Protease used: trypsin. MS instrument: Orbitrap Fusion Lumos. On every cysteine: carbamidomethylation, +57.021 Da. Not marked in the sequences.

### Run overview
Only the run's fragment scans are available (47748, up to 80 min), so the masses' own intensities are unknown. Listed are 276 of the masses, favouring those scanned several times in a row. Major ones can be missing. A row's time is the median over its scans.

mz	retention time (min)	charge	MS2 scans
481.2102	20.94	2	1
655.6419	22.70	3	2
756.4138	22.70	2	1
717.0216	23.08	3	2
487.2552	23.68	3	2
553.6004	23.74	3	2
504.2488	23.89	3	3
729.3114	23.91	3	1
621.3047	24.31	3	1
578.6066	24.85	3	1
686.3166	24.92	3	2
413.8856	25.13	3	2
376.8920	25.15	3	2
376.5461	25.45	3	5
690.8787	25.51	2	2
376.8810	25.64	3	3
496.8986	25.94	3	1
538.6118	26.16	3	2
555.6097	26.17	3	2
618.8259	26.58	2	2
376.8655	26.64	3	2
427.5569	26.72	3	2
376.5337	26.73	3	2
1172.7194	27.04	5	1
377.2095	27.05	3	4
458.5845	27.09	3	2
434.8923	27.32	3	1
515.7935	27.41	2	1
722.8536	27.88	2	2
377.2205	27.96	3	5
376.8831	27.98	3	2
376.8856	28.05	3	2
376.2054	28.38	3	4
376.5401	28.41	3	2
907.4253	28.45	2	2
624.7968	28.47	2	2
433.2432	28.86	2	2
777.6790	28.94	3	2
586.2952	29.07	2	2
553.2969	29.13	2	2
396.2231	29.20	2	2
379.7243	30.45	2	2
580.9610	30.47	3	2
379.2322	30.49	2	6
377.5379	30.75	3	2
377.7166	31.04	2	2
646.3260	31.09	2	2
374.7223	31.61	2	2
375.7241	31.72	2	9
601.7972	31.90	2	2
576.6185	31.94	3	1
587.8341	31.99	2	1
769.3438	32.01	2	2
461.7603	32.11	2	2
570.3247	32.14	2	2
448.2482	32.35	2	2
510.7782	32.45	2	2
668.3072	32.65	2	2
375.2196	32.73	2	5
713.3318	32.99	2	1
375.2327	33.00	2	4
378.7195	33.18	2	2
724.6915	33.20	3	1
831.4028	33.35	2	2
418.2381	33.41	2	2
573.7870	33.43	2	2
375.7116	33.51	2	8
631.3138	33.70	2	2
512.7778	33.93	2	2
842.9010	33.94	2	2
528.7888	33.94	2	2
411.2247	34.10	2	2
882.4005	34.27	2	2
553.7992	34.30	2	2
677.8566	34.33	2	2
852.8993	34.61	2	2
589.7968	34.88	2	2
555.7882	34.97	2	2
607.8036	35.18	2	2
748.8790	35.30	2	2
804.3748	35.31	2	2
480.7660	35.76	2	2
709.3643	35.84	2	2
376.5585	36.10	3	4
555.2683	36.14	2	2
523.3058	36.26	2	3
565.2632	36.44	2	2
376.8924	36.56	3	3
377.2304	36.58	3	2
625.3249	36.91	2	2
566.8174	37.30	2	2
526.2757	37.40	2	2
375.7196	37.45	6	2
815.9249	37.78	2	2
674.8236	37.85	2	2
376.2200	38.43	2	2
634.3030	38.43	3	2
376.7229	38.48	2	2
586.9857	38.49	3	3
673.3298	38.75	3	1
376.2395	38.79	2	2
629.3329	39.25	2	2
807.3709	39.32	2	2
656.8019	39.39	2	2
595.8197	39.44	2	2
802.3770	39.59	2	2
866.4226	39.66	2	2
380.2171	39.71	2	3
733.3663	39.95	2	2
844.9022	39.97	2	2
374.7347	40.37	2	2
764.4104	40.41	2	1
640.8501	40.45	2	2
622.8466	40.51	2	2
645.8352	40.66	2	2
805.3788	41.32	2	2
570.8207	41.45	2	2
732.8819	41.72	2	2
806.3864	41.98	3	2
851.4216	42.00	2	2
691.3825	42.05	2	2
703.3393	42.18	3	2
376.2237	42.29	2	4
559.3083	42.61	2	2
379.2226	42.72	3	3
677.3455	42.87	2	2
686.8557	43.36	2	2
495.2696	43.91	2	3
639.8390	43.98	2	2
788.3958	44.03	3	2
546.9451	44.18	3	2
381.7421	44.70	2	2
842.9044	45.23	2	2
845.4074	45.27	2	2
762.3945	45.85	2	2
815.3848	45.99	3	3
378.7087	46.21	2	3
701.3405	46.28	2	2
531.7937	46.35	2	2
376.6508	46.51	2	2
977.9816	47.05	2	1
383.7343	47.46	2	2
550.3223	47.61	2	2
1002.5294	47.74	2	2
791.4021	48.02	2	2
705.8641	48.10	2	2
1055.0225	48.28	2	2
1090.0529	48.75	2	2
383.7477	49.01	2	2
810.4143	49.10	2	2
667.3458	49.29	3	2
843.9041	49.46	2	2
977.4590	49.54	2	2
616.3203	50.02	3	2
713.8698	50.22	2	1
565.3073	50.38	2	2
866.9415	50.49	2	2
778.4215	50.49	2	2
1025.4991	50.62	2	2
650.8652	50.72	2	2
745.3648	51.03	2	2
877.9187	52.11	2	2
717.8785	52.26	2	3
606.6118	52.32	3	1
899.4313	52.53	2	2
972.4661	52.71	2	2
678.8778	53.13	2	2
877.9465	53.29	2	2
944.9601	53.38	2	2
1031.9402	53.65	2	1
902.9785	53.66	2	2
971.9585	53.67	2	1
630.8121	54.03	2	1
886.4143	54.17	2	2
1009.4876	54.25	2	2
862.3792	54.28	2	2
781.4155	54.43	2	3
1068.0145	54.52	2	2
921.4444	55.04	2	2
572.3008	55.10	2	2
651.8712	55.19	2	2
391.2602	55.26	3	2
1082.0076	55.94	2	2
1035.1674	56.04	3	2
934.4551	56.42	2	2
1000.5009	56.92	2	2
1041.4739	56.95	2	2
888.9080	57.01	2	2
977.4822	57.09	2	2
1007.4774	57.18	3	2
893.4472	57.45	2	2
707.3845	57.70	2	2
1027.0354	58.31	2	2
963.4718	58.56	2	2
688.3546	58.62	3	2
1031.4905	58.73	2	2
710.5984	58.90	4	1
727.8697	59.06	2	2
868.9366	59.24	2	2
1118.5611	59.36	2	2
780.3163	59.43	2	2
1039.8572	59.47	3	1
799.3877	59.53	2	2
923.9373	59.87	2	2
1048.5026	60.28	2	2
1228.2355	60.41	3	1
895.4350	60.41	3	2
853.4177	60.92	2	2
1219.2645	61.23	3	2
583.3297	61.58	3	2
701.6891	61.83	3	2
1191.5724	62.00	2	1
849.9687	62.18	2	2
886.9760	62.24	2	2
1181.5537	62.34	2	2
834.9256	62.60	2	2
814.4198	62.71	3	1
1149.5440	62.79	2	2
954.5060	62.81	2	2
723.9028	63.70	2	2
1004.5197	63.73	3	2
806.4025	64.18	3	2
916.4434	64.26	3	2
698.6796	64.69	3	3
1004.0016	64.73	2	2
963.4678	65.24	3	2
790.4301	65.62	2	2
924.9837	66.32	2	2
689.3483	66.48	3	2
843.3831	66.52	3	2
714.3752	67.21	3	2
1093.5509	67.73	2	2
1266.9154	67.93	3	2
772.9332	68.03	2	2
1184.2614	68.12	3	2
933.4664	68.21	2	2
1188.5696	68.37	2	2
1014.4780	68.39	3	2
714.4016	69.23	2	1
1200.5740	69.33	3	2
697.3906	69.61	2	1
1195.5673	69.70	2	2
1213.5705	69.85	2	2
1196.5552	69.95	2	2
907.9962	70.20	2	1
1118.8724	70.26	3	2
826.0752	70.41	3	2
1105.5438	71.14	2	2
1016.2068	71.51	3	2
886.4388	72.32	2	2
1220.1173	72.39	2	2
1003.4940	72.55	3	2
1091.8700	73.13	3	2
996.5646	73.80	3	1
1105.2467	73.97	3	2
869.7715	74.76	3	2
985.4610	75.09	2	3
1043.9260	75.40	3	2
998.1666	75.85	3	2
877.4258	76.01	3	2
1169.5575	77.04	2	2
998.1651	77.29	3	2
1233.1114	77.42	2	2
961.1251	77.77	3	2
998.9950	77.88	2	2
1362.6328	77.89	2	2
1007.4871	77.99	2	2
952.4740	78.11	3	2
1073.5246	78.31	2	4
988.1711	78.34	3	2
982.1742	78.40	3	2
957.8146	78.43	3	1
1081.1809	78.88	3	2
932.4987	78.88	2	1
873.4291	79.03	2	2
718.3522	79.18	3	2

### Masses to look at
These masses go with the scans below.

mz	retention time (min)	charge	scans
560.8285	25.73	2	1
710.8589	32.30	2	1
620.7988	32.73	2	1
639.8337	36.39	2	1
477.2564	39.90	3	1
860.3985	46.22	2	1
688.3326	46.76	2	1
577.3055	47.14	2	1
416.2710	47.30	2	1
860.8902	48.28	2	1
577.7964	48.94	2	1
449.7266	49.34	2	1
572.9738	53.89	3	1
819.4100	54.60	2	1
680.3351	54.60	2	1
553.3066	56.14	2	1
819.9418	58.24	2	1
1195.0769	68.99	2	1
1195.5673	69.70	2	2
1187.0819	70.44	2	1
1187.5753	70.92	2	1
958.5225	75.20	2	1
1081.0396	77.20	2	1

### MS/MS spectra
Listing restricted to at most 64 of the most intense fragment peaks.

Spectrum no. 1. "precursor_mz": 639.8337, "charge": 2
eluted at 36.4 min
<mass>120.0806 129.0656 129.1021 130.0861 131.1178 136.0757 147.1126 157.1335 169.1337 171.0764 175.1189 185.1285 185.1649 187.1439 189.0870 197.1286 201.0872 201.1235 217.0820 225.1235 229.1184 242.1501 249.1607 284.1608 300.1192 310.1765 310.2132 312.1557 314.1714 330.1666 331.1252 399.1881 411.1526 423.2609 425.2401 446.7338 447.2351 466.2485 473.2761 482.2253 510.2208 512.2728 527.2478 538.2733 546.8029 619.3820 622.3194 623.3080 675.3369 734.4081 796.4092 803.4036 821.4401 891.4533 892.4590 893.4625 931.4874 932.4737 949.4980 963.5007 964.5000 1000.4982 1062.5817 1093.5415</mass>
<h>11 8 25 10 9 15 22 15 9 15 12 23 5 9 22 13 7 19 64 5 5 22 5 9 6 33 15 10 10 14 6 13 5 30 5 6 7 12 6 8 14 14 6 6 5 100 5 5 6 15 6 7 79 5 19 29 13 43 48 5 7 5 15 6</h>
Proposed peptide: TDIQSDPVLYK
Confidence: 0.99
Not ruled out: none
Labelled peaks: 147.1126 = y1 +K, 310.1765 = y2 +Y, 423.2609 = y3 +L, 619.3820 = y5 +PV, 734.4081 = y6 +D, 821.4401 = y7 +S, 949.4980 = y8 +Q, 1062.5817 = y9 +I, 217.0820 = b2 +TD, 330.1666 = b3 +I, 129.1021 = y1-H2O, 130.0861 = y1-NH3, 931.4874 = y8-H2O, 932.4737 = y8-NH3, 466.2485 = y8-H2O²⁺, 312.1557 = b3-H2O, 527.2478 = b5-H2O, 189.0870 = a2, 169.1337 = int(PV-CO), 197.1286 = int(PV), 201.1235 = int(DI-CO), 229.1184 = int(DI), 242.1501 = int(IQ), 300.1192 = int(SDP), 310.2132 = int(PVL), 331.1252 = int(QSD), 399.1881 = int(SDPV), 425.2401 = int(DPVL), 473.2761 = int(PVLY), 136.0757 = Imm-Y

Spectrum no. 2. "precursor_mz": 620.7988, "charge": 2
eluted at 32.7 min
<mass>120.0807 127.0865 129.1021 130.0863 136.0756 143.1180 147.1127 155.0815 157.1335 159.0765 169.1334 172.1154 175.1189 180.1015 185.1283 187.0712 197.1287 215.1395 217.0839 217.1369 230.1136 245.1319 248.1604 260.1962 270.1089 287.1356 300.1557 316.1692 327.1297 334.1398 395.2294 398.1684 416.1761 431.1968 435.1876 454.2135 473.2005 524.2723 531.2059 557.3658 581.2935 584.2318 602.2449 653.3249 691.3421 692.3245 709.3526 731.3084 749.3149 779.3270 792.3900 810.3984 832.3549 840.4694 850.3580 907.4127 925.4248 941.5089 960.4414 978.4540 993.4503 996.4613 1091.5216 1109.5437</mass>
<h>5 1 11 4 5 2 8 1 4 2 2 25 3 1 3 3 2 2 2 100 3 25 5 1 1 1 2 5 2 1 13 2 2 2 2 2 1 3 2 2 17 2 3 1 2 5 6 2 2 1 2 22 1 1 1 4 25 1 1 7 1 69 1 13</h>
Proposed peptide: MLADTQGEFTK
Confidence: 0.99
Not ruled out: none
Labelled peaks: 147.1127 = y1 +K, 248.1604 = y2 +T, 395.2294 = y3 +F, 524.2723 = y4 +E, 581.2935 = y5 +G, 709.3526 = y6 +Q, 810.3984 = y7 +T, 925.4248 = y8 +D, 996.4613 = y9 +A, 1109.5437 = y10 +L, 245.1319 = b2 +ML, 316.1692 = b3 +A, 431.1968 = b4 +D, 129.1021 = y1-H2O, 130.0863 = y1-NH3, 691.3421 = y6-H2O, 692.3245 = y6-NH3, 792.3900 = y7-H2O, 907.4127 = y8-H2O, 454.2135 = y8-H2O²⁺, 978.4540 = y9-H2O, 217.1369 = a2, 157.1335 = int(LA-CO), 159.0765 = int(AD-CO), 185.1283 = int(LA), 187.0712 = int(AD), 217.0839 = int(DT), 230.1136 = int(TQ), 287.1356 = int(TQG), 300.1557 = int(LAD), 334.1398 = int(GEF), 416.1761 = int(ADTQ), 435.1876 = int(GEFT), 120.0807 = Imm-F

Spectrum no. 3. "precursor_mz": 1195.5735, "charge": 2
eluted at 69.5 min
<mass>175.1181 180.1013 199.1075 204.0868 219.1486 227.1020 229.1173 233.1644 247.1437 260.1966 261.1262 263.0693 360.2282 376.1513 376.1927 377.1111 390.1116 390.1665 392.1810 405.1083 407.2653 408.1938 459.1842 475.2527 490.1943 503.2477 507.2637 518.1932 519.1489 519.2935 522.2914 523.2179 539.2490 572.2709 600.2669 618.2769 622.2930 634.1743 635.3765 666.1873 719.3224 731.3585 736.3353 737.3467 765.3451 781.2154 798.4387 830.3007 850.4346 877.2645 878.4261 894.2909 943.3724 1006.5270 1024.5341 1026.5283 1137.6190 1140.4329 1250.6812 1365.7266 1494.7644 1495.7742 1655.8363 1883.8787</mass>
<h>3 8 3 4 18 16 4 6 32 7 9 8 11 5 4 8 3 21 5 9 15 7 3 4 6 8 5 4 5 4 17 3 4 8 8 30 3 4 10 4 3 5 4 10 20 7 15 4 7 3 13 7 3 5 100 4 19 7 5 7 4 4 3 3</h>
Proposed peptide: VFIM[Oxidation]DNCEDLIPEYLN[Deamidated]FIK
Confidence: 0.99
Not ruled out: none
Labelled peaks: 260.1966 = y2 +IK, 407.2653 = y3 +F, 522.2914 = y4 +N[Deamidated], 635.3765 = y5 +L, 798.4387 = y6 +Y, 1024.5341 = y8 +PE, 1137.6190 = y9 +I, 1365.7266 = y11 +DL, 1494.7644 = y12 +E, 1883.8787 = y15 +DNC, 247.1437 = b2 +VF, 360.2282 = b3 +I, 507.2637 = b4 +M[Oxidation], 622.2930 = b5 +D, 736.3353 = b6 +N, 1140.4329 = b9 +CED, 1006.5270 = y8-H2O, 219.1486 = a2, 199.1075 = int(PE-CO), 227.1020 = int(PE), 229.1173 = int(DL), 261.1262 = int(IM[Oxidation]), 263.0693 = int(M[Oxidation]D), 376.1513 = int(IM[Oxidation]D), 377.1111 = int(M[Oxidation]DN), 390.1665 = int(PEY), 392.1810 = int(YLN[Deamidated]), 405.1083 = int(CED), 408.1938 = int(FIM[Oxidation]), 490.1943 = int(IM[Oxidation]DN), 503.2477 = int(IPEY), 518.1932 = int(CEDL), 519.1489 = int(DNCE), 523.2179 = int(FIM[Oxidation]D), 539.2490 = int(YLN[Deamidated]F), 618.2769 = int(PEYLN[Deamidated]), 765.3451 = int(PEYLN[Deamidated]F), 1495.7742 = y12 M+1

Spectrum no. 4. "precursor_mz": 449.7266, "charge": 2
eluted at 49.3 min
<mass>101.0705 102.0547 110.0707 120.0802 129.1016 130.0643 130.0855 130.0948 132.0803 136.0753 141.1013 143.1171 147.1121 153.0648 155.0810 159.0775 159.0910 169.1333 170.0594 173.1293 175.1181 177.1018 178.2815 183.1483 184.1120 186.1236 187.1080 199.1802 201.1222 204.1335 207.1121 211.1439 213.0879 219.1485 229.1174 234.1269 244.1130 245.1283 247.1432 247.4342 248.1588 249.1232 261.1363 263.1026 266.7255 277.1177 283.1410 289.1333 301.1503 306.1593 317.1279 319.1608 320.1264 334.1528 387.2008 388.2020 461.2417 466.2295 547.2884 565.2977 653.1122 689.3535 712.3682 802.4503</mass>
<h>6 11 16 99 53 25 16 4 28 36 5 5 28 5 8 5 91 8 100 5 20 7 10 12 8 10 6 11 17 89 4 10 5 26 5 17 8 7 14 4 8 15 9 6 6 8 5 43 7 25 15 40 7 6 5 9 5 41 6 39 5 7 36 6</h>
Proposed peptide: WFVFDGK
Confidence: 0.98
Not ruled out: none
Labelled peaks: 147.1121 = y1 +K, 204.1335 = y2 +G, 319.1608 = y3 +D, 466.2295 = y4 +F, 565.2977 = y5 +V, 712.3682 = y6 +F, 334.1528 = b2 +WF, 129.1016 = y1-H2O, 130.0855 = y1-NH3, 186.1236 = y2-H2O, 187.1080 = y2-NH3, 301.1503 = y3-H2O, 547.2884 = y5-H2O, 306.1593 = a2, 219.1485 = int(FV-CO), 247.1432 = int(FV), 263.1026 = int(FD), 320.1264 = int(FDG), 120.0802 = Imm-F, 159.0910 = Imm-W

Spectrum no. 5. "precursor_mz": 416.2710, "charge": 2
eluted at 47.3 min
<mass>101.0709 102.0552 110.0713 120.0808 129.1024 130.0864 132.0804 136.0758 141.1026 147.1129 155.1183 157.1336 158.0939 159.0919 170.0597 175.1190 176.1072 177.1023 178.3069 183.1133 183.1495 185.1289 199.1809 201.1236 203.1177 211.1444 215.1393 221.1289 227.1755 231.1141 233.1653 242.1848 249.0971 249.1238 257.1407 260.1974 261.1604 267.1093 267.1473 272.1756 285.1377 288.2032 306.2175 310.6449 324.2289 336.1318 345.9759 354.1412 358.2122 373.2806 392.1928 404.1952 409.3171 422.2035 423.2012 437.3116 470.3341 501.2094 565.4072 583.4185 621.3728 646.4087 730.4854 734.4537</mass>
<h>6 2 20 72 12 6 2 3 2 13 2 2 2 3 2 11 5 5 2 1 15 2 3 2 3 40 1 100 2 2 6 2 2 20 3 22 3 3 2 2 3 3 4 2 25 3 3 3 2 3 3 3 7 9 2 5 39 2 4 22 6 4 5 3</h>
Proposed peptide: TFLPLIK
Confidence: 0.98
Not ruled out: none
Labelled peaks: 147.1129 = y1 +K, 260.1974 = y2 +I, 373.2806 = y3 +L, 470.3341 = y4 +P, 583.4185 = y5 +L, 730.4854 = y6 +F, 249.1238 = b2 +TF, 129.1024 = y1-H2O, 130.0864 = y1-NH3, 242.1848 = y2-H2O, 231.1141 = b2-H2O, 221.1289 = a2, 183.1495 = int(LP-CO), 199.1809 = int(LI-CO), 211.1444 = int(LP), 227.1755 = int(LI), 233.1653 = int(FL-CO), 261.1604 = int(FL), 324.2289 = int(LPL), 358.2122 = int(FLP), 437.3116 = int(LPLI), 120.0808 = Imm-F

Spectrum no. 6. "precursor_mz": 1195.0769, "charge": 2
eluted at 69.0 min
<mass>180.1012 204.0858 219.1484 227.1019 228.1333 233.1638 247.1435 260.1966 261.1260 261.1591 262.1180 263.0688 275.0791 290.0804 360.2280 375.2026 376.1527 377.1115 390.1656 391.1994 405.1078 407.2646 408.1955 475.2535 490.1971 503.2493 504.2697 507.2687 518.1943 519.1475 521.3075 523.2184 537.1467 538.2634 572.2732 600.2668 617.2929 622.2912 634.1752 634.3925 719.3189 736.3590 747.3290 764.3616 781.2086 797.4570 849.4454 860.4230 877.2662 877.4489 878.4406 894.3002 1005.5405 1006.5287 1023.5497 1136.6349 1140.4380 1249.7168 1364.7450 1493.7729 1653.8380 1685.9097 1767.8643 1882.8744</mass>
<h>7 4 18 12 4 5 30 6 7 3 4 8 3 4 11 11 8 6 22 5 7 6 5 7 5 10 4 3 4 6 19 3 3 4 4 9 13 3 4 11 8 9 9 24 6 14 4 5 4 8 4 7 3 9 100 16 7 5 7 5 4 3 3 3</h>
Against scan 3, this peptide measures about 0.99 Da lighter. The peaks in common include that scan's b2, b3, b4, b5, b9, y2 and y3. Shifted by that mass: that scan's y4 to 521.3075, y5 to 634.3925, y6 to 797.4570, y8 to 1023.5497, y9 to 1136.6349.
Proposed peptide: VFIM[Oxidation]DNCEDLIPEYLNFIK
Confidence: 0.99
Not ruled out: none
Labelled peaks: 260.1966 = y2 +IK, 407.2646 = y3 +F, 521.3075 = y4 +N, 634.3925 = y5 +L, 797.4570 = y6 +Y, 1023.5497 = y8 +PE, 1136.6349 = y9 +I, 1249.7168 = y10 +L, 1364.7450 = y11 +D, 1767.8643 = y14 +NCE, 1882.8744 = y15 +D, 247.1435 = b2 +VF, 360.2280 = b3 +I, 507.2687 = b4 +M[Oxidation], 622.2912 = b5 +D, 1140.4380 = b9, 1005.5405 = y8-H2O, 1006.5287 = y8-NH3, 219.1484 = a2, 227.1019 = int(PE), 228.1333 = int(LN), 233.1638 = int(FI-CO), 261.1260 = int(IM[Oxidation]), 261.1591 = int(FI), 262.1180 = int(NF), 263.0688 = int(M[Oxidation]D), 275.0791 = int(NC), 290.0804 = int(CE), 375.2026 = int(LNF), 376.1527 = int(IM[Oxidation]D), 377.1115 = int(M[Oxidation]DN), 390.1656 = int(PEY), 391.1994 = int(YLN), 405.1078 = int(CED), 408.1955 = int(FIM[Oxidation]), 490.1971 = int(IM[Oxidation]DN), 503.2493 = int(IPEY), 518.1943 = int(CEDL), 519.1475 = int(DNCE), 523.2184 = int(FIM[Oxidation]D), 537.1467 = int(M[Oxidation]DNC), 538.2634 = int(YLNF), 617.2929 = int(PEYLN), 764.3616 = int(PEYLNF)

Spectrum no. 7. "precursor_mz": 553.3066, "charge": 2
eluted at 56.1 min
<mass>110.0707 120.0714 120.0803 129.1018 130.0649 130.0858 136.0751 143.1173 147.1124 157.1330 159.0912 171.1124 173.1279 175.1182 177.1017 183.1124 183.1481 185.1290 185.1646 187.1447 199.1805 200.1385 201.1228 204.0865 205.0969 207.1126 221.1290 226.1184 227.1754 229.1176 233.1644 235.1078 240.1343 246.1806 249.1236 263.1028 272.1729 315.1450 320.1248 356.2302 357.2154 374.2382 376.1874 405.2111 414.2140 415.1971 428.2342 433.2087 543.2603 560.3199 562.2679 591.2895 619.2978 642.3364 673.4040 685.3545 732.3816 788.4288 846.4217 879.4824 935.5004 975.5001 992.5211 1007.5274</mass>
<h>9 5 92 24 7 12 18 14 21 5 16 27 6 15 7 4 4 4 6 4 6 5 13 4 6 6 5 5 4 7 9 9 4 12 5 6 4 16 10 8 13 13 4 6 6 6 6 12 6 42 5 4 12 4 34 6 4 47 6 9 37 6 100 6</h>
Proposed peptide: IGFDLWQVK
Confidence: 0.99
Not ruled out: none
Labelled peaks: 147.1124 = y1 +K, 246.1806 = y2 +V, 374.2382 = y3 +Q, 560.3199 = y4 +W, 673.4040 = y5 +L, 788.4288 = y6 +D, 935.5004 = y7 +F, 992.5211 = y8 +G, 171.1124 = b2 +IG, 433.2087 = b4 +FD, 732.3816 = b6 +LW, 129.1018 = y1-H2O, 130.0858 = y1-NH3, 356.2302 = y3-H2O, 357.2154 = y3-NH3, 975.5001 = y8-NH3, 415.1971 = b4-H2O, 143.1173 = a2, 405.2111 = a4, 177.1017 = int(GF-CO), 201.1228 = int(DL-CO), 205.0969 = int(GF), 229.1176 = int(DL), 235.1078 = int(FD-CO), 263.1028 = int(FD), 315.1450 = int(WQ), 320.1248 = int(GFD), 376.1874 = int(FDL), 414.2140 = int(WQV), 543.2603 = int(DLWQ), 562.2679 = int(FDLW), 120.0803 = Imm-F, 159.0912 = Imm-W

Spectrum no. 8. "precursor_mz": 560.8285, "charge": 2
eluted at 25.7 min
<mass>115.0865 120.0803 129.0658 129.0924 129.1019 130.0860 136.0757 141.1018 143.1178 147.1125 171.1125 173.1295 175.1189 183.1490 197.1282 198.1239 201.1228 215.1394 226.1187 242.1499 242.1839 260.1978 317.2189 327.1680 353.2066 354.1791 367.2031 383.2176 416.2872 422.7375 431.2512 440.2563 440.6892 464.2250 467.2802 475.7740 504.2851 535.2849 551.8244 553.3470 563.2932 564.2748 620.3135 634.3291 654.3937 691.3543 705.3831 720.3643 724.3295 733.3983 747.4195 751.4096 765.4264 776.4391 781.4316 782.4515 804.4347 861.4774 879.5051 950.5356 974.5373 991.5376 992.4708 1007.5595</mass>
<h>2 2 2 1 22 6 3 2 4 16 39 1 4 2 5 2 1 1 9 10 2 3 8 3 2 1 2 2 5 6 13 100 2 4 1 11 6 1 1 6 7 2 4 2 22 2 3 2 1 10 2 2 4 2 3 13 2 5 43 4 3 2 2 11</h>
Proposed peptide: LGAPQTHVGLK
Confidence: 0.99
Not ruled out: none
Labelled peaks: 147.1125 = y1 +K, 260.1978 = y2 +L, 317.2189 = y3 +G, 416.2872 = y4 +V, 553.3470 = y5 +H, 654.3937 = y6 +T, 782.4515 = y7 +Q, 879.5051 = y8 +P, 440.2563 = y8²⁺, 950.5356 = y9 +A, 475.7740 = y9²⁺, 1007.5595 = y10 +G, 504.2851 = y10²⁺, 171.1125 = b2 +LG, 242.1499 = b3 +A, 804.4347 = b8, 974.5373 = b10 +GL, 129.1019 = y1-H2O, 130.0860 = y1-NH3, 242.1839 = y2-H2O, 765.4264 = y7-NH3, 383.2176 = y7-NH3²⁺, 431.2512 = y8-H2O²⁺, 143.1178 = a2, 776.4391 = a8, 551.8244 = prec-H2O²⁺, 129.0658 = int(GA), 198.1239 = int(PQ-CO), 226.1187 = int(PQ), 327.1680 = int(PQT), 354.1791 = int(GAPQ), 464.2250 = int(PQTH), 563.2932 = int(PQTHV), 620.3135 = int(PQTHVG)

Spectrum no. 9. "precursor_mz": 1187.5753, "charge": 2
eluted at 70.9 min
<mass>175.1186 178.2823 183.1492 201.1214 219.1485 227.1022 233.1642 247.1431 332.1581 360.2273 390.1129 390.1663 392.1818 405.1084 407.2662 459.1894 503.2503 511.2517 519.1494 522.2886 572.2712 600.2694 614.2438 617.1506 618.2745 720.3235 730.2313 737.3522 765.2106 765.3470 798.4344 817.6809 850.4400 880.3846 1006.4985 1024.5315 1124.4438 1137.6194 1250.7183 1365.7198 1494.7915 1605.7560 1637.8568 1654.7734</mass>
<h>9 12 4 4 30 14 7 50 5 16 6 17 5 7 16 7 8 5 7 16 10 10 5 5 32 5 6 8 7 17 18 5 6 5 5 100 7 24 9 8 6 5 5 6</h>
Relative to scan 3, this peptide measures about 16.00 Da lighter. Shared peaks include that scan's b3, y3, y4, y6, y8, y9, y11 and y12. Shifted by that mass: that scan's b9 to 1124.4438.
Proposed peptide: VFIMDNCEDLIPEYLN[Deamidated]FIK
Confidence: 0.99
Not ruled out: none
Labelled peaks: 407.2662 = y3 +FIK, 522.2886 = y4 +N[Deamidated], 798.4344 = y6 +YL, 1024.5315 = y8 +PE, 1137.6194 = y9 +I, 1250.7183 = y10 +L, 1365.7198 = y11 +D, 1494.7915 = y12 +E, 1654.7734 = y13 +C, 247.1431 = b2 +VF, 360.2273 = b3 +I, 880.3846 = b7, 1124.4438 = b9 +ED, 219.1485 = a2, 227.1022 = int(PE), 390.1663 = int(PEY), 392.1818 = int(YLN[Deamidated]), 405.1084 = int(CED), 503.2503 = int(IPEY), 519.1494 = int(DNCE), 618.2745 = int(PEYLN[Deamidated]), 765.3470 = int(PEYLN[Deamidated]F)

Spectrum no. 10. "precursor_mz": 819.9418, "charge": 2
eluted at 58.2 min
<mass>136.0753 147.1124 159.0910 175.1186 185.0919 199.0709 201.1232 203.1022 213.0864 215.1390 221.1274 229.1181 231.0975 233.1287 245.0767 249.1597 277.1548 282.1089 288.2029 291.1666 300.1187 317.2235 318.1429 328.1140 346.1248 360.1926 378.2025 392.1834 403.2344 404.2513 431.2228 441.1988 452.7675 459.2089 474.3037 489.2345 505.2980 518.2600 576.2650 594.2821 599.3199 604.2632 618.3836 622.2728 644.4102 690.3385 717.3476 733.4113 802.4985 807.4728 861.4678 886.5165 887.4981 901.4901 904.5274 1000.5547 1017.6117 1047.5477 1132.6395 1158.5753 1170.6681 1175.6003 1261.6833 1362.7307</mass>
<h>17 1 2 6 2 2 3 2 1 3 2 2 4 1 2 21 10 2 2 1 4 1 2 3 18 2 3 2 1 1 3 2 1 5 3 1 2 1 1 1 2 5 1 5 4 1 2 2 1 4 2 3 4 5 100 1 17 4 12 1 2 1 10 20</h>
Proposed peptide: YLTEDIPYGLSVIR
Confidence: 0.99
Not ruled out: none
Labelled peaks: 175.1186 = y1 +R, 288.2029 = y2 +I, 474.3037 = y4 +SV, 644.4102 = y6 +GL, 807.4728 = y7 +Y, 904.5274 = y8 +P, 452.7675 = y8²⁺, 1017.6117 = y9 +I, 1132.6395 = y10 +D, 1261.6833 = y11 +E, 1362.7307 = y12 +T, 277.1548 = b2 +YL, 378.2025 = b3 +T, 622.2728 = b5 +ED, 886.5165 = y8-H2O, 887.4981 = y8-NH3, 360.1926 = b3-H2O, 489.2345 = b4-H2O, 604.2632 = b5-H2O, 717.3476 = b6-H2O, 249.1597 = a2, 594.2821 = a5, 201.1232 = int(LS), 203.1022 = int(TE-CO), 213.0864 = int(TE-H2O), 215.1390 = int(LT), 229.1181 = int(DI), 231.0975 = int(TE), 245.0767 = int(ED), 318.1429 = int(PYG), 328.1140 = int(TED-H2O), 346.1248 = int(TED), 459.2089 = int(LTED), 518.2600 = int(PYGLS), 136.0753 = Imm-Y

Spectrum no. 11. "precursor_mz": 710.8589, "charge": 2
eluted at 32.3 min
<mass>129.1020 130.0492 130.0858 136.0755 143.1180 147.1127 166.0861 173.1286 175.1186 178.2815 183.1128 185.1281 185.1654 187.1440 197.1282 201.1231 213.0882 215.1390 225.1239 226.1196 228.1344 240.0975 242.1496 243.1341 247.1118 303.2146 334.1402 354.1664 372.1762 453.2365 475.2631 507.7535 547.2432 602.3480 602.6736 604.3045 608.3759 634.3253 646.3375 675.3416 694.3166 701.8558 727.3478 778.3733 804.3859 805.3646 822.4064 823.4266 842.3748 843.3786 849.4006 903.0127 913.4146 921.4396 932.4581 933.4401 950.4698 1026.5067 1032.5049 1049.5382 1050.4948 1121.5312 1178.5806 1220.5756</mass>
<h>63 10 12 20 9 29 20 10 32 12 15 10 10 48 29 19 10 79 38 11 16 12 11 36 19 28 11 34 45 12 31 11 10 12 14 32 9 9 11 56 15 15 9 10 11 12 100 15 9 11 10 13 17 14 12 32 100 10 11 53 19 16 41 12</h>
Proposed peptide: ELEVQFAEGDRK
Confidence: 0.99
Not ruled out: none
Labelled peaks: 147.1127 = y1 +K, 303.2146 = y2 +R, 475.2631 = y4 +GD, 604.3045 = y5 +E, 675.3416 = y6 +A, 822.4064 = y7 +F, 950.4698 = y8 +Q, 1049.5382 = y9 +V, 1178.5806 = y10 +E, 646.3375 = y11²⁺ +L, 243.1341 = b2 +EL, 372.1762 = b3 +E, 129.1020 = y1-H2O, 130.0858 = y1-NH3, 932.4581 = y8-H2O, 933.4401 = y8-NH3, 1032.5049 = y9-NH3, 225.1239 = b2-H2O, 354.1664 = b3-H2O, 453.2365 = b4-H2O, 215.1390 = a2, 701.8558 = prec-H2O²⁺, 228.1344 = int(VQ)

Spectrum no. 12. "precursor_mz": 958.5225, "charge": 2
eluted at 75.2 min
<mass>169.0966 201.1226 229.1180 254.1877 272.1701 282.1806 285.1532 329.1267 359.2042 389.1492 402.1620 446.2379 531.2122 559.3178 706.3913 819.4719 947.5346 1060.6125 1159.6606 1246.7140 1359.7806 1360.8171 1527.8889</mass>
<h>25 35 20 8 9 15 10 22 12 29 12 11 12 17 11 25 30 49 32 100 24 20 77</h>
Proposed peptide: DLCPAISVLQLFLSSPR
Confidence: 0.99
Not ruled out: none
Labelled peaks: 272.1701 = y2 +PR, 359.2042 = y3 +S, 446.2379 = y4 +S, 559.3178 = y5 +L, 706.3913 = y6 +F, 819.4719 = y7 +L, 947.5346 = y8 +Q, 1060.6125 = y9 +L, 1246.7140 = y11 +SV, 1359.7806 = y12 +I, 1527.8889 = y14 +PA, 229.1180 = b2 +DL, 389.1492 = b3 +C, 201.1226 = a2, 169.0966 = int(PA), 282.1806 = int(PAI), 329.1267 = int(CPA)

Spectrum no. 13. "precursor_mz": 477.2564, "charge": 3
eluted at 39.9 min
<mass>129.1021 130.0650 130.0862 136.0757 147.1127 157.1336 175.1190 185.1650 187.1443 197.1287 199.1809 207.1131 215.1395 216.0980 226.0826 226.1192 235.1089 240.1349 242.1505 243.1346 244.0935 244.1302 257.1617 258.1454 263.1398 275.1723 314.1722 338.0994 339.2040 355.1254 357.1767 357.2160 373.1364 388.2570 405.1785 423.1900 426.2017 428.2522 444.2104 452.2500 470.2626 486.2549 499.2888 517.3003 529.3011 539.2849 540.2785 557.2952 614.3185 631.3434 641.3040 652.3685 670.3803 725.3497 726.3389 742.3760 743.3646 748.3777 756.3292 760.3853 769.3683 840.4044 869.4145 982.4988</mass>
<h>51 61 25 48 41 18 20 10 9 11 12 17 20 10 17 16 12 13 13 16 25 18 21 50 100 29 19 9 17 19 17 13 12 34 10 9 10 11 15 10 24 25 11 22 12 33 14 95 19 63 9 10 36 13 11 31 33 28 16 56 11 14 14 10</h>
Proposed peptide: Q[Deamidated]KLGQ[Deamidated]LENEIQK
Confidence: 0.95
Not ruled out: none
Labelled peaks: 147.1127 = y1 +K, 275.1723 = y2 +Q, 388.2570 = y3 +I, 517.3003 = y4 +E, 631.3434 = y5 +N, 760.3853 = y6 +E, 258.1454 = b2 +Q[Deamidated]K, 428.2522 = b4 +LG, 557.2952 = b5 +Q[Deamidated], 670.3803 = b6 +L, 129.1021 = y1-H2O, 130.0862 = y1-NH3, 257.1617 = y2-H2O, 499.2888 = y4-H2O, 614.3185 = y5-NH3, 742.3760 = y6-H2O, 743.3646 = y6-NH3, 240.1349 = b2-H2O, 539.2849 = b5-H2O, 652.3685 = b6-H2O, 529.3011 = a5, 215.1395 = int(Q[Deamidated]L-CO), 216.0980 = int(EN-CO), 226.0826 = int(EN-H2O), 242.1505 = int(IQ), 243.1346 = int(Q[Deamidated]L), 244.0935 = int(EN), 355.1254 = int(ENE-H2O), 357.1767 = int(LEN), 373.1364 = int(ENE)

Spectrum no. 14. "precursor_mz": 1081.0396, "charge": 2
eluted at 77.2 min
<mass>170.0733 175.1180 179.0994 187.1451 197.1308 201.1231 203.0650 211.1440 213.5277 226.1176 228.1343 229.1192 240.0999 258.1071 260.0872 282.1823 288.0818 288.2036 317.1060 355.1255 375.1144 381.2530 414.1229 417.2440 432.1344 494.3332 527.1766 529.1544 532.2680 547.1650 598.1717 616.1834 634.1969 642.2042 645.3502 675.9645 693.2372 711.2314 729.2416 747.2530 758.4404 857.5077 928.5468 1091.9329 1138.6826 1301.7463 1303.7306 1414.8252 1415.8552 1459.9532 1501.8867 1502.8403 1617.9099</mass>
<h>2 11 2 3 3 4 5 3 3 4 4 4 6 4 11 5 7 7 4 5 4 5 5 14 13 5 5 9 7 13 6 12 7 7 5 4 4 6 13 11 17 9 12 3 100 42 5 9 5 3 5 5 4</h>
Proposed peptide: [Acetyl]-ASGDGDDSLYPIAVLIDELR
Confidence: 0.99
Not ruled out: none
Labelled peaks: 175.1180 = y1 +R, 288.2036 = y2 +L, 417.2440 = y3 +E, 532.2680 = y4 +D, 645.3502 = y5 +I, 758.4404 = y6 +L, 857.5077 = y7 +V, 928.5468 = y8 +A, 1138.6826 = y10 +PI, 1301.7463 = y11 +Y, 1414.8252 = y12 +L, 1501.8867 = y13 +S, 258.1071 = b3 +[Acetyl]-ASG, 747.2530 = b8, 240.0999 = b3-H2O, 355.1255 = b4-H2O, 527.1766 = b6-H2O, 642.2042 = b7-H2O, 729.2416 = b8-H2O, 201.1231 = int(SL), 203.0650 = int(DS), 211.1440 = int(PI), 229.1192 = int(ID), 260.0872 = int(SGD), 282.1823 = int(PIA), 288.0818 = int(DGD), 317.1060 = int(SGDG), 375.1144 = int(GDDS), 494.3332 = int(PIAVL)

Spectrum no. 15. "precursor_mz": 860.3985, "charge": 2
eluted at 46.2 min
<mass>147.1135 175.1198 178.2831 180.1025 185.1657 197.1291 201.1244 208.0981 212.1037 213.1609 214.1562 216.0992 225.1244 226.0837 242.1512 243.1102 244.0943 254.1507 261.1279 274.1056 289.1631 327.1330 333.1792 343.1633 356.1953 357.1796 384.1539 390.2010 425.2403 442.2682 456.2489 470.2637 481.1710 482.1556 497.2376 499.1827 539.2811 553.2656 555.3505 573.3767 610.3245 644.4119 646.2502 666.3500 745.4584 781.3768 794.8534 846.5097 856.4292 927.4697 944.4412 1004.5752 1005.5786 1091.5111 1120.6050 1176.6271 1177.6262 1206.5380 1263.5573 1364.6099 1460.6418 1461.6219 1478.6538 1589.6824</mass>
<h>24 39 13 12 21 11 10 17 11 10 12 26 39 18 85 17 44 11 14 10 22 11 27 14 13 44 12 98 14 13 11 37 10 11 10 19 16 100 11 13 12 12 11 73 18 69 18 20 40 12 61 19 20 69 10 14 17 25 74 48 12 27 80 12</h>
Proposed peptide: IQNTGDFYDLYGGEK
Confidence: 0.99
Not ruled out: none
Labelled peaks: 147.1135 = y1 +K, 333.1792 = y3 +GE, 390.2010 = y4 +G, 553.2656 = y5 +Y, 666.3500 = y6 +L, 781.3768 = y7 +D, 944.4412 = y8 +Y, 1091.5111 = y9 +F, 1206.5380 = y10 +D, 1263.5573 = y11 +G, 1364.6099 = y12 +T, 1478.6538 = y13 +N, 242.1512 = b2 +IQ, 356.1953 = b3 +N, 1460.6418 = y13-H2O, 1461.6219 = y13-NH3, 1589.6824 = y14-NH3, 794.8534 = y14-H2O²⁺, 225.1244 = b2-NH3, 497.2376 = b5-NH3, 214.1562 = a2, 216.0992 = int(NT), 226.0837 = int(GGE-H2O), 243.1102 = int(QN), 244.0943 = int(GGE), 274.1056 = int(TGD)

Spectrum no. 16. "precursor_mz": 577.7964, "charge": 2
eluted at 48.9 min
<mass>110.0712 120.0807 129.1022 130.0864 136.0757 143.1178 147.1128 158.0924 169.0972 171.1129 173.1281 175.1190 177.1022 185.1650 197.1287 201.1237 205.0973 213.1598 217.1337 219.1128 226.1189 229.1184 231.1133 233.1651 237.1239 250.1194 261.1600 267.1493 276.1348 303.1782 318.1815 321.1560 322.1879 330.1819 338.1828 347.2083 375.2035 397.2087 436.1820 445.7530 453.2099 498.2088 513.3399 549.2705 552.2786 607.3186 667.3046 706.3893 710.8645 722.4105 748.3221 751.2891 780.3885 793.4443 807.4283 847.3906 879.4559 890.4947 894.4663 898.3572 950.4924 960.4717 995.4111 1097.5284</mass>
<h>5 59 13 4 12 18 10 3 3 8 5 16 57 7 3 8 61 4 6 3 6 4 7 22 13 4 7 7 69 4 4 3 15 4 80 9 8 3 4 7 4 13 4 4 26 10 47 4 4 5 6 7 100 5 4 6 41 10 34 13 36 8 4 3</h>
Proposed peptide: GFAVLDVN[Deamidated]YR
Confidence: 0.99
Not ruled out: none
Labelled peaks: 175.1190 = y1 +R, 338.1828 = y2 +Y, 453.2099 = y3 +N[Deamidated], 552.2786 = y4 +V, 667.3046 = y5 +D, 780.3885 = y6 +L, 879.4559 = y7 +V, 950.4924 = y8 +A, 205.0973 = b2 +GF, 276.1348 = b3 +A, 375.2035 = b4 +V, 158.0924 = y1-NH3, 321.1560 = y2-NH3, 436.1820 = y3-NH3, 177.1022 = a2, 347.2083 = a4, 143.1178 = int(AV-CO), 171.1129 = int(AV), 185.1650 = int(VL-CO), 201.1237 = int(LD-CO), 213.1598 = int(VL), 219.1128 = int(FA), 229.1184 = int(LD), 318.1815 = int(FAV), 120.0807 = Imm-F, 136.0757 = Imm-Y

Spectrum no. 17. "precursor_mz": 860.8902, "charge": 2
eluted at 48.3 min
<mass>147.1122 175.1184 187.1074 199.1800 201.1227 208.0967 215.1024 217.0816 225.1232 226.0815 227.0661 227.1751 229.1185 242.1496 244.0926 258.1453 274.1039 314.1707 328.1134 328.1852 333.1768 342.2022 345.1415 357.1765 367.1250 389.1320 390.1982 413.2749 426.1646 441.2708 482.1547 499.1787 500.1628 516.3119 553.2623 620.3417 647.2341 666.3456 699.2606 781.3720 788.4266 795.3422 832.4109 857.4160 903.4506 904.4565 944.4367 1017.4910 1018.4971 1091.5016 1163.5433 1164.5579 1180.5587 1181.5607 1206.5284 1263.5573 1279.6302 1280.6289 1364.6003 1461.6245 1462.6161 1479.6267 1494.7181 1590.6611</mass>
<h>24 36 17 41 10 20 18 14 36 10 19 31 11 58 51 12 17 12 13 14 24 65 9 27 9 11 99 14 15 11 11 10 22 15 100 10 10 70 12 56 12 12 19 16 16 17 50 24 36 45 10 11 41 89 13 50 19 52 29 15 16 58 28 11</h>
Relative to scan 15, this peptide measures about 0.98 Da heavier. Shared peaks include scan 15's y5, y6, y7, y8, y9, y10, y11 and y12. Shifted by that mass: scan 15's b3 to 357.1765, y13 to 1479.6267.
Proposed peptide: IQN[Deamidated]TGDFYDLYGGEK
Confidence: 0.99
Not ruled out: none
Labelled peaks: 147.1122 = y1 +K, 333.1768 = y3 +GE, 390.1982 = y4 +G, 553.2623 = y5 +Y, 666.3456 = y6 +L, 781.3720 = y7 +D, 944.4367 = y8 +Y, 1091.5016 = y9 +F, 1206.5284 = y10 +D, 1263.5573 = y11 +G, 1364.6003 = y12 +T, 1479.6267 = y13 +N[Deamidated], 242.1496 = b2 +IQ, 357.1765 = b3 +N[Deamidated], 258.1453 = y2-H2O, 1461.6245 = y13-H2O, 1590.6611 = y14-NH3, 795.3422 = y14-H2O²⁺, 225.1232 = b2-NH3, 201.1227 = int(DL-CO), 217.0816 = int(N[Deamidated]T), 229.1185 = int(DL), 244.0926 = int(QN[Deamidated]), 274.1039 = int(N[Deamidated]TG), 345.1415 = int(QN[Deamidated]T), 389.1320 = int(N[Deamidated]TGD), 426.1646 = int(DFY), 1462.6161 = y13-H2O M+1

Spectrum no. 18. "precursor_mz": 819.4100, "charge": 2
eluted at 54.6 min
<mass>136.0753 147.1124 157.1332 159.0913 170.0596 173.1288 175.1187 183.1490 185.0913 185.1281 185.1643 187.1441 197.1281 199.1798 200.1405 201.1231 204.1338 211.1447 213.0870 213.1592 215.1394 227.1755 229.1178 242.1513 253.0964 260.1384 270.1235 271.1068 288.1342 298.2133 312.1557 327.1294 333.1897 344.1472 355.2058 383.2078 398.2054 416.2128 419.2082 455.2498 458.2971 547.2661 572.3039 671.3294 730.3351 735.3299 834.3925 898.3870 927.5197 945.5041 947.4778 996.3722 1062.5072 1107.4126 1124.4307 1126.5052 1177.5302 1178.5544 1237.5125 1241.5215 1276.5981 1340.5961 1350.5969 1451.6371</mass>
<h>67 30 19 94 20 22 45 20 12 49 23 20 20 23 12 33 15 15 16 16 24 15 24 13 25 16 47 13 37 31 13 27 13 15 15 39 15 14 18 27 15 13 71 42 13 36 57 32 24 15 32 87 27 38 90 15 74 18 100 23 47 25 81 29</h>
Proposed peptide: LAIVDDLYGMQPM[Oxidation]R
Confidence: 0.98
Not ruled out: none
Labelled peaks: 175.1187 = y1 +R, 419.2082 = y3 +PM[Oxidation], 547.2661 = y4 +Q, 735.3299 = y6 +GM, 898.3870 = y7 +Y, 1126.5052 = y9 +DL, 1241.5215 = y10 +D, 1340.5961 = y11 +V, 185.1281 = b2 +LA, 298.2133 = b3 +I, 355.2058 = y3-CH4SO, 671.3294 = y6-CH4SO, 834.3925 = y7-CH4SO, 947.4778 = y8-CH4SO, 1062.5072 = y9-CH4SO, 1177.5302 = y10-CH4SO, 1276.5981 = y11-CH4SO, 157.1332 = a2, 136.0753 = Imm-Y

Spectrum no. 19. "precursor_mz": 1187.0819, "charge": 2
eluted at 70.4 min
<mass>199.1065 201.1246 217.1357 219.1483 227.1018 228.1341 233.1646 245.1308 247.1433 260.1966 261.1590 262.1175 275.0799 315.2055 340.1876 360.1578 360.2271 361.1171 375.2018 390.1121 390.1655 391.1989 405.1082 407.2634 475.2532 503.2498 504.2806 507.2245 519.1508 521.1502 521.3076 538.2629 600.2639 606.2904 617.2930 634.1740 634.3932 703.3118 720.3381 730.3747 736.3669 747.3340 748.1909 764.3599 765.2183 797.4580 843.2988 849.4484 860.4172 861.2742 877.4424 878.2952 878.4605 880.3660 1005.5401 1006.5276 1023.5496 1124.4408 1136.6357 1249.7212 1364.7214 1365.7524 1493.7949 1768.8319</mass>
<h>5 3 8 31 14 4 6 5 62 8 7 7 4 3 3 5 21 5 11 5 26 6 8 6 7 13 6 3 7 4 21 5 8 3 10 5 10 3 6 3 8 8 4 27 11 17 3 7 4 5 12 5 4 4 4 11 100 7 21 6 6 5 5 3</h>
Compared with scan 9, the neutral mass is about 0.99 Da lighter. Shared peaks include scan 9's b2, b3, b7, b9 and y3. Moved by the same mass: that scan's y4 to 521.3076, y6 to 797.4580, y8 to 1023.5496, y9 to 1136.6357, y10 to 1249.7212.
Proposed peptide: VFIMDNCEDLIPEYLNFIK
Confidence: 0.99
Not ruled out: none
Labelled peaks: 260.1966 = y2 +IK, 407.2634 = y3 +F, 521.3076 = y4 +N, 634.3932 = y5 +L, 797.4580 = y6 +Y, 1023.5496 = y8 +PE, 1136.6357 = y9 +I, 1249.7212 = y10 +L, 1493.7949 = y12 +ED, 247.1433 = b2 +VF, 360.2271 = b3 +I, 606.2904 = b5 +MD, 720.3381 = b6 +N, 880.3660 = b7 +C, 1124.4408 = b9 +ED, 504.2806 = y4-NH3, 1005.5401 = y8-H2O, 1006.5276 = y8-NH3, 703.3118 = b6-NH3, 219.1483 = a2, 199.1065 = int(PE-CO), 217.1357 = int(IM-CO), 227.1018 = int(PE), 228.1341 = int(LN), 233.1646 = int(FI-CO), 245.1308 = int(IM), 261.1590 = int(FI), 262.1175 = int(NF), 275.0799 = int(NC), 340.1876 = int(IPE), 360.1578 = int(IMD), 361.1171 = int(MDN), 375.2018 = int(LNF), 390.1655 = int(PEY), 391.1989 = int(YLN), 405.1082 = int(CED), 503.2498 = int(IPEY), 507.2245 = int(FIMD), 519.1508 = int(DNCE), 521.1502 = int(MDNC), 538.2629 = int(YLNF), 617.2930 = int(PEYLN), 764.3599 = int(PEYLNF)

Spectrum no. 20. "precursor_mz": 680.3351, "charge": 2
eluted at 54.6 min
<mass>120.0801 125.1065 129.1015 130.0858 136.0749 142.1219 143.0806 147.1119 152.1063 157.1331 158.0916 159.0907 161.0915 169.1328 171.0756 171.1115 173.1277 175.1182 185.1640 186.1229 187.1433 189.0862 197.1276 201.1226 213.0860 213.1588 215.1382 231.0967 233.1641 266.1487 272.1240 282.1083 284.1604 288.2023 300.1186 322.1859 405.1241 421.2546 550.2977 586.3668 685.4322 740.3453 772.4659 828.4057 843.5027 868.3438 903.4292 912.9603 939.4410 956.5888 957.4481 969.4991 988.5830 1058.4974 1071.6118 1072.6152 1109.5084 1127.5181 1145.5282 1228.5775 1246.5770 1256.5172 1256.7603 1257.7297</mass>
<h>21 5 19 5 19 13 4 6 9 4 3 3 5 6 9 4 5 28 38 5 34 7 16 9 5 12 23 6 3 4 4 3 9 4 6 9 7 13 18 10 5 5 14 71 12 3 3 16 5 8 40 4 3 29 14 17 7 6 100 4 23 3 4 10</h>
Proposed peptide: LTSTEFMEVFR
Confidence: 0.99
Not ruled out: none
Labelled peaks: 175.1182 = y1 +R, 322.1859 = y2 +F, 421.2546 = y3 +V, 550.2977 = y4 +E, 828.4057 = y6 +FM, 957.4481 = y7 +E, 1058.4974 = y8 +T, 1145.5282 = y9 +S, 1246.5770 = y10 +T, 215.1382 = b2 +LT, 158.0916 = y1-NH3, 939.4410 = y7-H2O, 1127.5181 = y9-H2O, 197.1276 = b2-H2O, 284.1604 = b3-H2O, 187.1433 = a2, 161.0915 = int(TS-CO), 171.0756 = int(TS-H2O), 189.0862 = int(TS), 213.0860 = int(TE-H2O), 231.0967 = int(TE), 120.0801 = Imm-F

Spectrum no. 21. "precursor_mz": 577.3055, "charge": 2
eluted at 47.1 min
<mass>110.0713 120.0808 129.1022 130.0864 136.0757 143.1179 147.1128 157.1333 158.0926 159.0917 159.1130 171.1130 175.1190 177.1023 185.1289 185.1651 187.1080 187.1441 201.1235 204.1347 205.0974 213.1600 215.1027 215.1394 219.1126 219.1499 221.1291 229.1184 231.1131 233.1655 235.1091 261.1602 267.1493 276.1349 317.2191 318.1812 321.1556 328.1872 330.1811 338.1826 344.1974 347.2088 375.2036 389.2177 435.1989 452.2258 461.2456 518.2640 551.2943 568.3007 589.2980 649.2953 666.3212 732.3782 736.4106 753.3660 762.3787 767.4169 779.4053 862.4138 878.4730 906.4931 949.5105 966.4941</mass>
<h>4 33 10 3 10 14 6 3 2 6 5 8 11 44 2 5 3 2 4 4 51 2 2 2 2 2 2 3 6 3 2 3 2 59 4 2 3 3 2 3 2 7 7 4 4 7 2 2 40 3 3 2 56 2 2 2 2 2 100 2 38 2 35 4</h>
Against scan 16, the neutral mass is about 0.98 Da lighter. Recurring here: scan 16's b2, b3, b4, y1 and y2. Moved by the same mass: that scan's y3 to 452.2258, y4 to 551.2943, y5 to 666.3212, y6 to 779.4053, y7 to 878.4730.
Proposed peptide: GFAVLDVNYR
Confidence: 0.99
Not ruled out: none
Labelled peaks: 175.1190 = y1 +R, 338.1826 = y2 +Y, 452.2258 = y3 +N, 551.2943 = y4 +V, 666.3212 = y5 +D, 779.4053 = y6 +L, 878.4730 = y7 +V, 949.5105 = y8 +A, 205.0974 = b2 +GF, 276.1349 = b3 +A, 375.2036 = b4 +V, 158.0926 = y1-NH3, 321.1556 = y2-NH3, 435.1989 = y3-NH3, 649.2953 = y5-NH3, 762.3787 = y6-NH3, 177.1023 = a2, 347.2088 = a4, 568.3007 = prec-H2O²⁺, 143.1179 = int(AV-CO), 171.1130 = int(AV), 185.1651 = int(VL-CO), 187.1080 = int(DV-CO), 201.1235 = int(LD-CO), 213.1600 = int(VL), 215.1027 = int(DV), 219.1126 = int(FA), 229.1184 = int(LD), 318.1812 = int(FAV), 328.1872 = int(VLD), 120.0808 = Imm-F, 136.0757 = Imm-Y

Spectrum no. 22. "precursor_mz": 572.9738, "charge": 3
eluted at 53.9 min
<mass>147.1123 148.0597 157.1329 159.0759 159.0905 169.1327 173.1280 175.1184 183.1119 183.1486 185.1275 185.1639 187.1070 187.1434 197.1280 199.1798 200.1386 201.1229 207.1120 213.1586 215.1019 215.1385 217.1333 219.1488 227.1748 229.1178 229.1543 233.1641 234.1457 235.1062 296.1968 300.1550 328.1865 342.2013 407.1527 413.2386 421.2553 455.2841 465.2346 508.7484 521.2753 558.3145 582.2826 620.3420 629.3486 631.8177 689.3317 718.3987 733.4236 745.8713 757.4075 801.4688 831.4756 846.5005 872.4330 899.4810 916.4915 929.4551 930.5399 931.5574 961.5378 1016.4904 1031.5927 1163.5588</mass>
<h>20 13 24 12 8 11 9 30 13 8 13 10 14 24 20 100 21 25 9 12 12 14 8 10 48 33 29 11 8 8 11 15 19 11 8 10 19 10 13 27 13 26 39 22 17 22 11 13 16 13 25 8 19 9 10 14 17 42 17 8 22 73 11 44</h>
Proposed peptide: LILDVFSGN[Deamidated]QAHFVR
Confidence: 0.98
Not ruled out: none
Labelled peaks: 175.1184 = y1 +R, 421.2553 = y3 +FV, 558.3145 = y4 +H, 629.3486 = y5 +A, 757.4075 = y6 +Q, 872.4330 = y7 +N[Deamidated], 929.4551 = y8 +G, 465.2346 = y8²⁺, 1016.4904 = y9 +S, 508.7484 = y9²⁺, 1163.5588 = y10 +F, 582.2826 = y10²⁺, 631.8177 = y11²⁺ +V, 689.3317 = y12²⁺ +D, 745.8713 = y13²⁺ +L, 227.1748 = b2 +LI, 455.2841 = b4 +LD, 199.1798 = a2, 187.1070 = int(DV-CO), 201.1229 = int(LD-CO), 207.1120 = int(FS-CO), 215.1019 = int(DV), 229.1178 = int(LD), 235.1062 = int(FS), 328.1865 = int(LDV), 342.2013 = int(ILD), 407.1527 = int(FSGN[Deamidated])

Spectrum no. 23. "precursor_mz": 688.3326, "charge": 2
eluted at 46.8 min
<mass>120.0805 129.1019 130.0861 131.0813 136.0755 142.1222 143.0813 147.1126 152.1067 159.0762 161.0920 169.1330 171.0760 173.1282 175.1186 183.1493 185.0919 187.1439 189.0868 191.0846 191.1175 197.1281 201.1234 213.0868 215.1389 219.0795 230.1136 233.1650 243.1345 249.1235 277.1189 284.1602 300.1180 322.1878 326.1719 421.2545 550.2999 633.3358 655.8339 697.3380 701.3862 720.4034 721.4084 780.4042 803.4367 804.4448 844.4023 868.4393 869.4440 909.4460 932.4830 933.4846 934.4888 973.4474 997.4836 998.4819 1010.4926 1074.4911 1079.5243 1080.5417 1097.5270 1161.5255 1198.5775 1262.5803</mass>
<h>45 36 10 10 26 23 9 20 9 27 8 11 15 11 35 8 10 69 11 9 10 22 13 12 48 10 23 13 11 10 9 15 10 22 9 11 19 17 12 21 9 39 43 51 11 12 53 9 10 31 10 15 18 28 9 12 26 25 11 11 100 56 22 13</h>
Relative to scan 20, the neutral mass is about 15.99 Da heavier. The peaks in common include that scan's b2, y1, y2, y3 and y4. Moved by the same mass: scan 20's y6 to 844.4023, y7 to 973.4474, y8 to 1074.4911, y9 to 1161.5255, y10 to 1262.5803.
Proposed peptide: LTSTEFM[Oxidation]EVFR
Confidence: 0.99
Not ruled out: none
Labelled peaks: 175.1186 = y1 +R, 322.1878 = y2 +F, 421.2545 = y3 +V, 550.2999 = y4 +E, 697.3380 = y5 +M[Oxidation], 844.4023 = y6 +F, 973.4474 = y7 +E, 1074.4911 = y8 +T, 1161.5255 = y9 +S, 1262.5803 = y10 +T, 215.1389 = b2 +LT, 633.3358 = y5-CH4SO, 780.4042 = y6-CH4SO, 909.4460 = y7-CH4SO, 1010.4926 = y8-CH4SO, 1097.5270 = y9-CH4SO, 1198.5775 = y10-CH4SO, 197.1281 = b2-H2O, 284.1602 = b3-H2O, 187.1439 = a2, 120.0805 = Imm-F

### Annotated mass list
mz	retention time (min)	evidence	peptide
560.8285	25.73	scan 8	LGAPQTHVGLK
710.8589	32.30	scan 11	ELEVQFAEGDRK
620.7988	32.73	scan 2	MLADTQGEFTK
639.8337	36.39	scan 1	TDIQSDPVLYK
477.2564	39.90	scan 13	Q[Deamidated]KLGQ[Deamidated]LENEIQK
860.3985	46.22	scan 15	IQNTGDFYDLYGGEK
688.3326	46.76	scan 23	LTSTEFM[Oxidation]EVFR
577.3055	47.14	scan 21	GFAVLDVNYR
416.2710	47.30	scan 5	TFLPLIK
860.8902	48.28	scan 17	IQN[Deamidated]TGDFYDLYGGEK
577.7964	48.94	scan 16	GFAVLDVN[Deamidated]YR
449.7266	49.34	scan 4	WFVFDGK
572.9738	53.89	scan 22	LILDVFSGN[Deamidated]QAHFVR
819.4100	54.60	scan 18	LAIVDDLYGMQPM[Oxidation]R
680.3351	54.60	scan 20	LTSTEFMEVFR
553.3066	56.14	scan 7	IGFDLWQVK
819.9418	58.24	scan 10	YLTEDIPYGLSVIR
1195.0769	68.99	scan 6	VFIM[Oxidation]DNCEDLIPEYLNFIK
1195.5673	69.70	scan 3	VFIM[Oxidation]DNCEDLIPEYLN[Deamidated]FIK
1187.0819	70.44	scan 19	VFIMDNCEDLIPEYLNFIK
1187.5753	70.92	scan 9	VFIMDNCEDLIPEYLN[Deamidated]FIK
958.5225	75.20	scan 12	DLCPAISVLQLFLSSPR
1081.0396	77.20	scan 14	[Acetyl]-ASGDGDDSLYPIAVLIDELR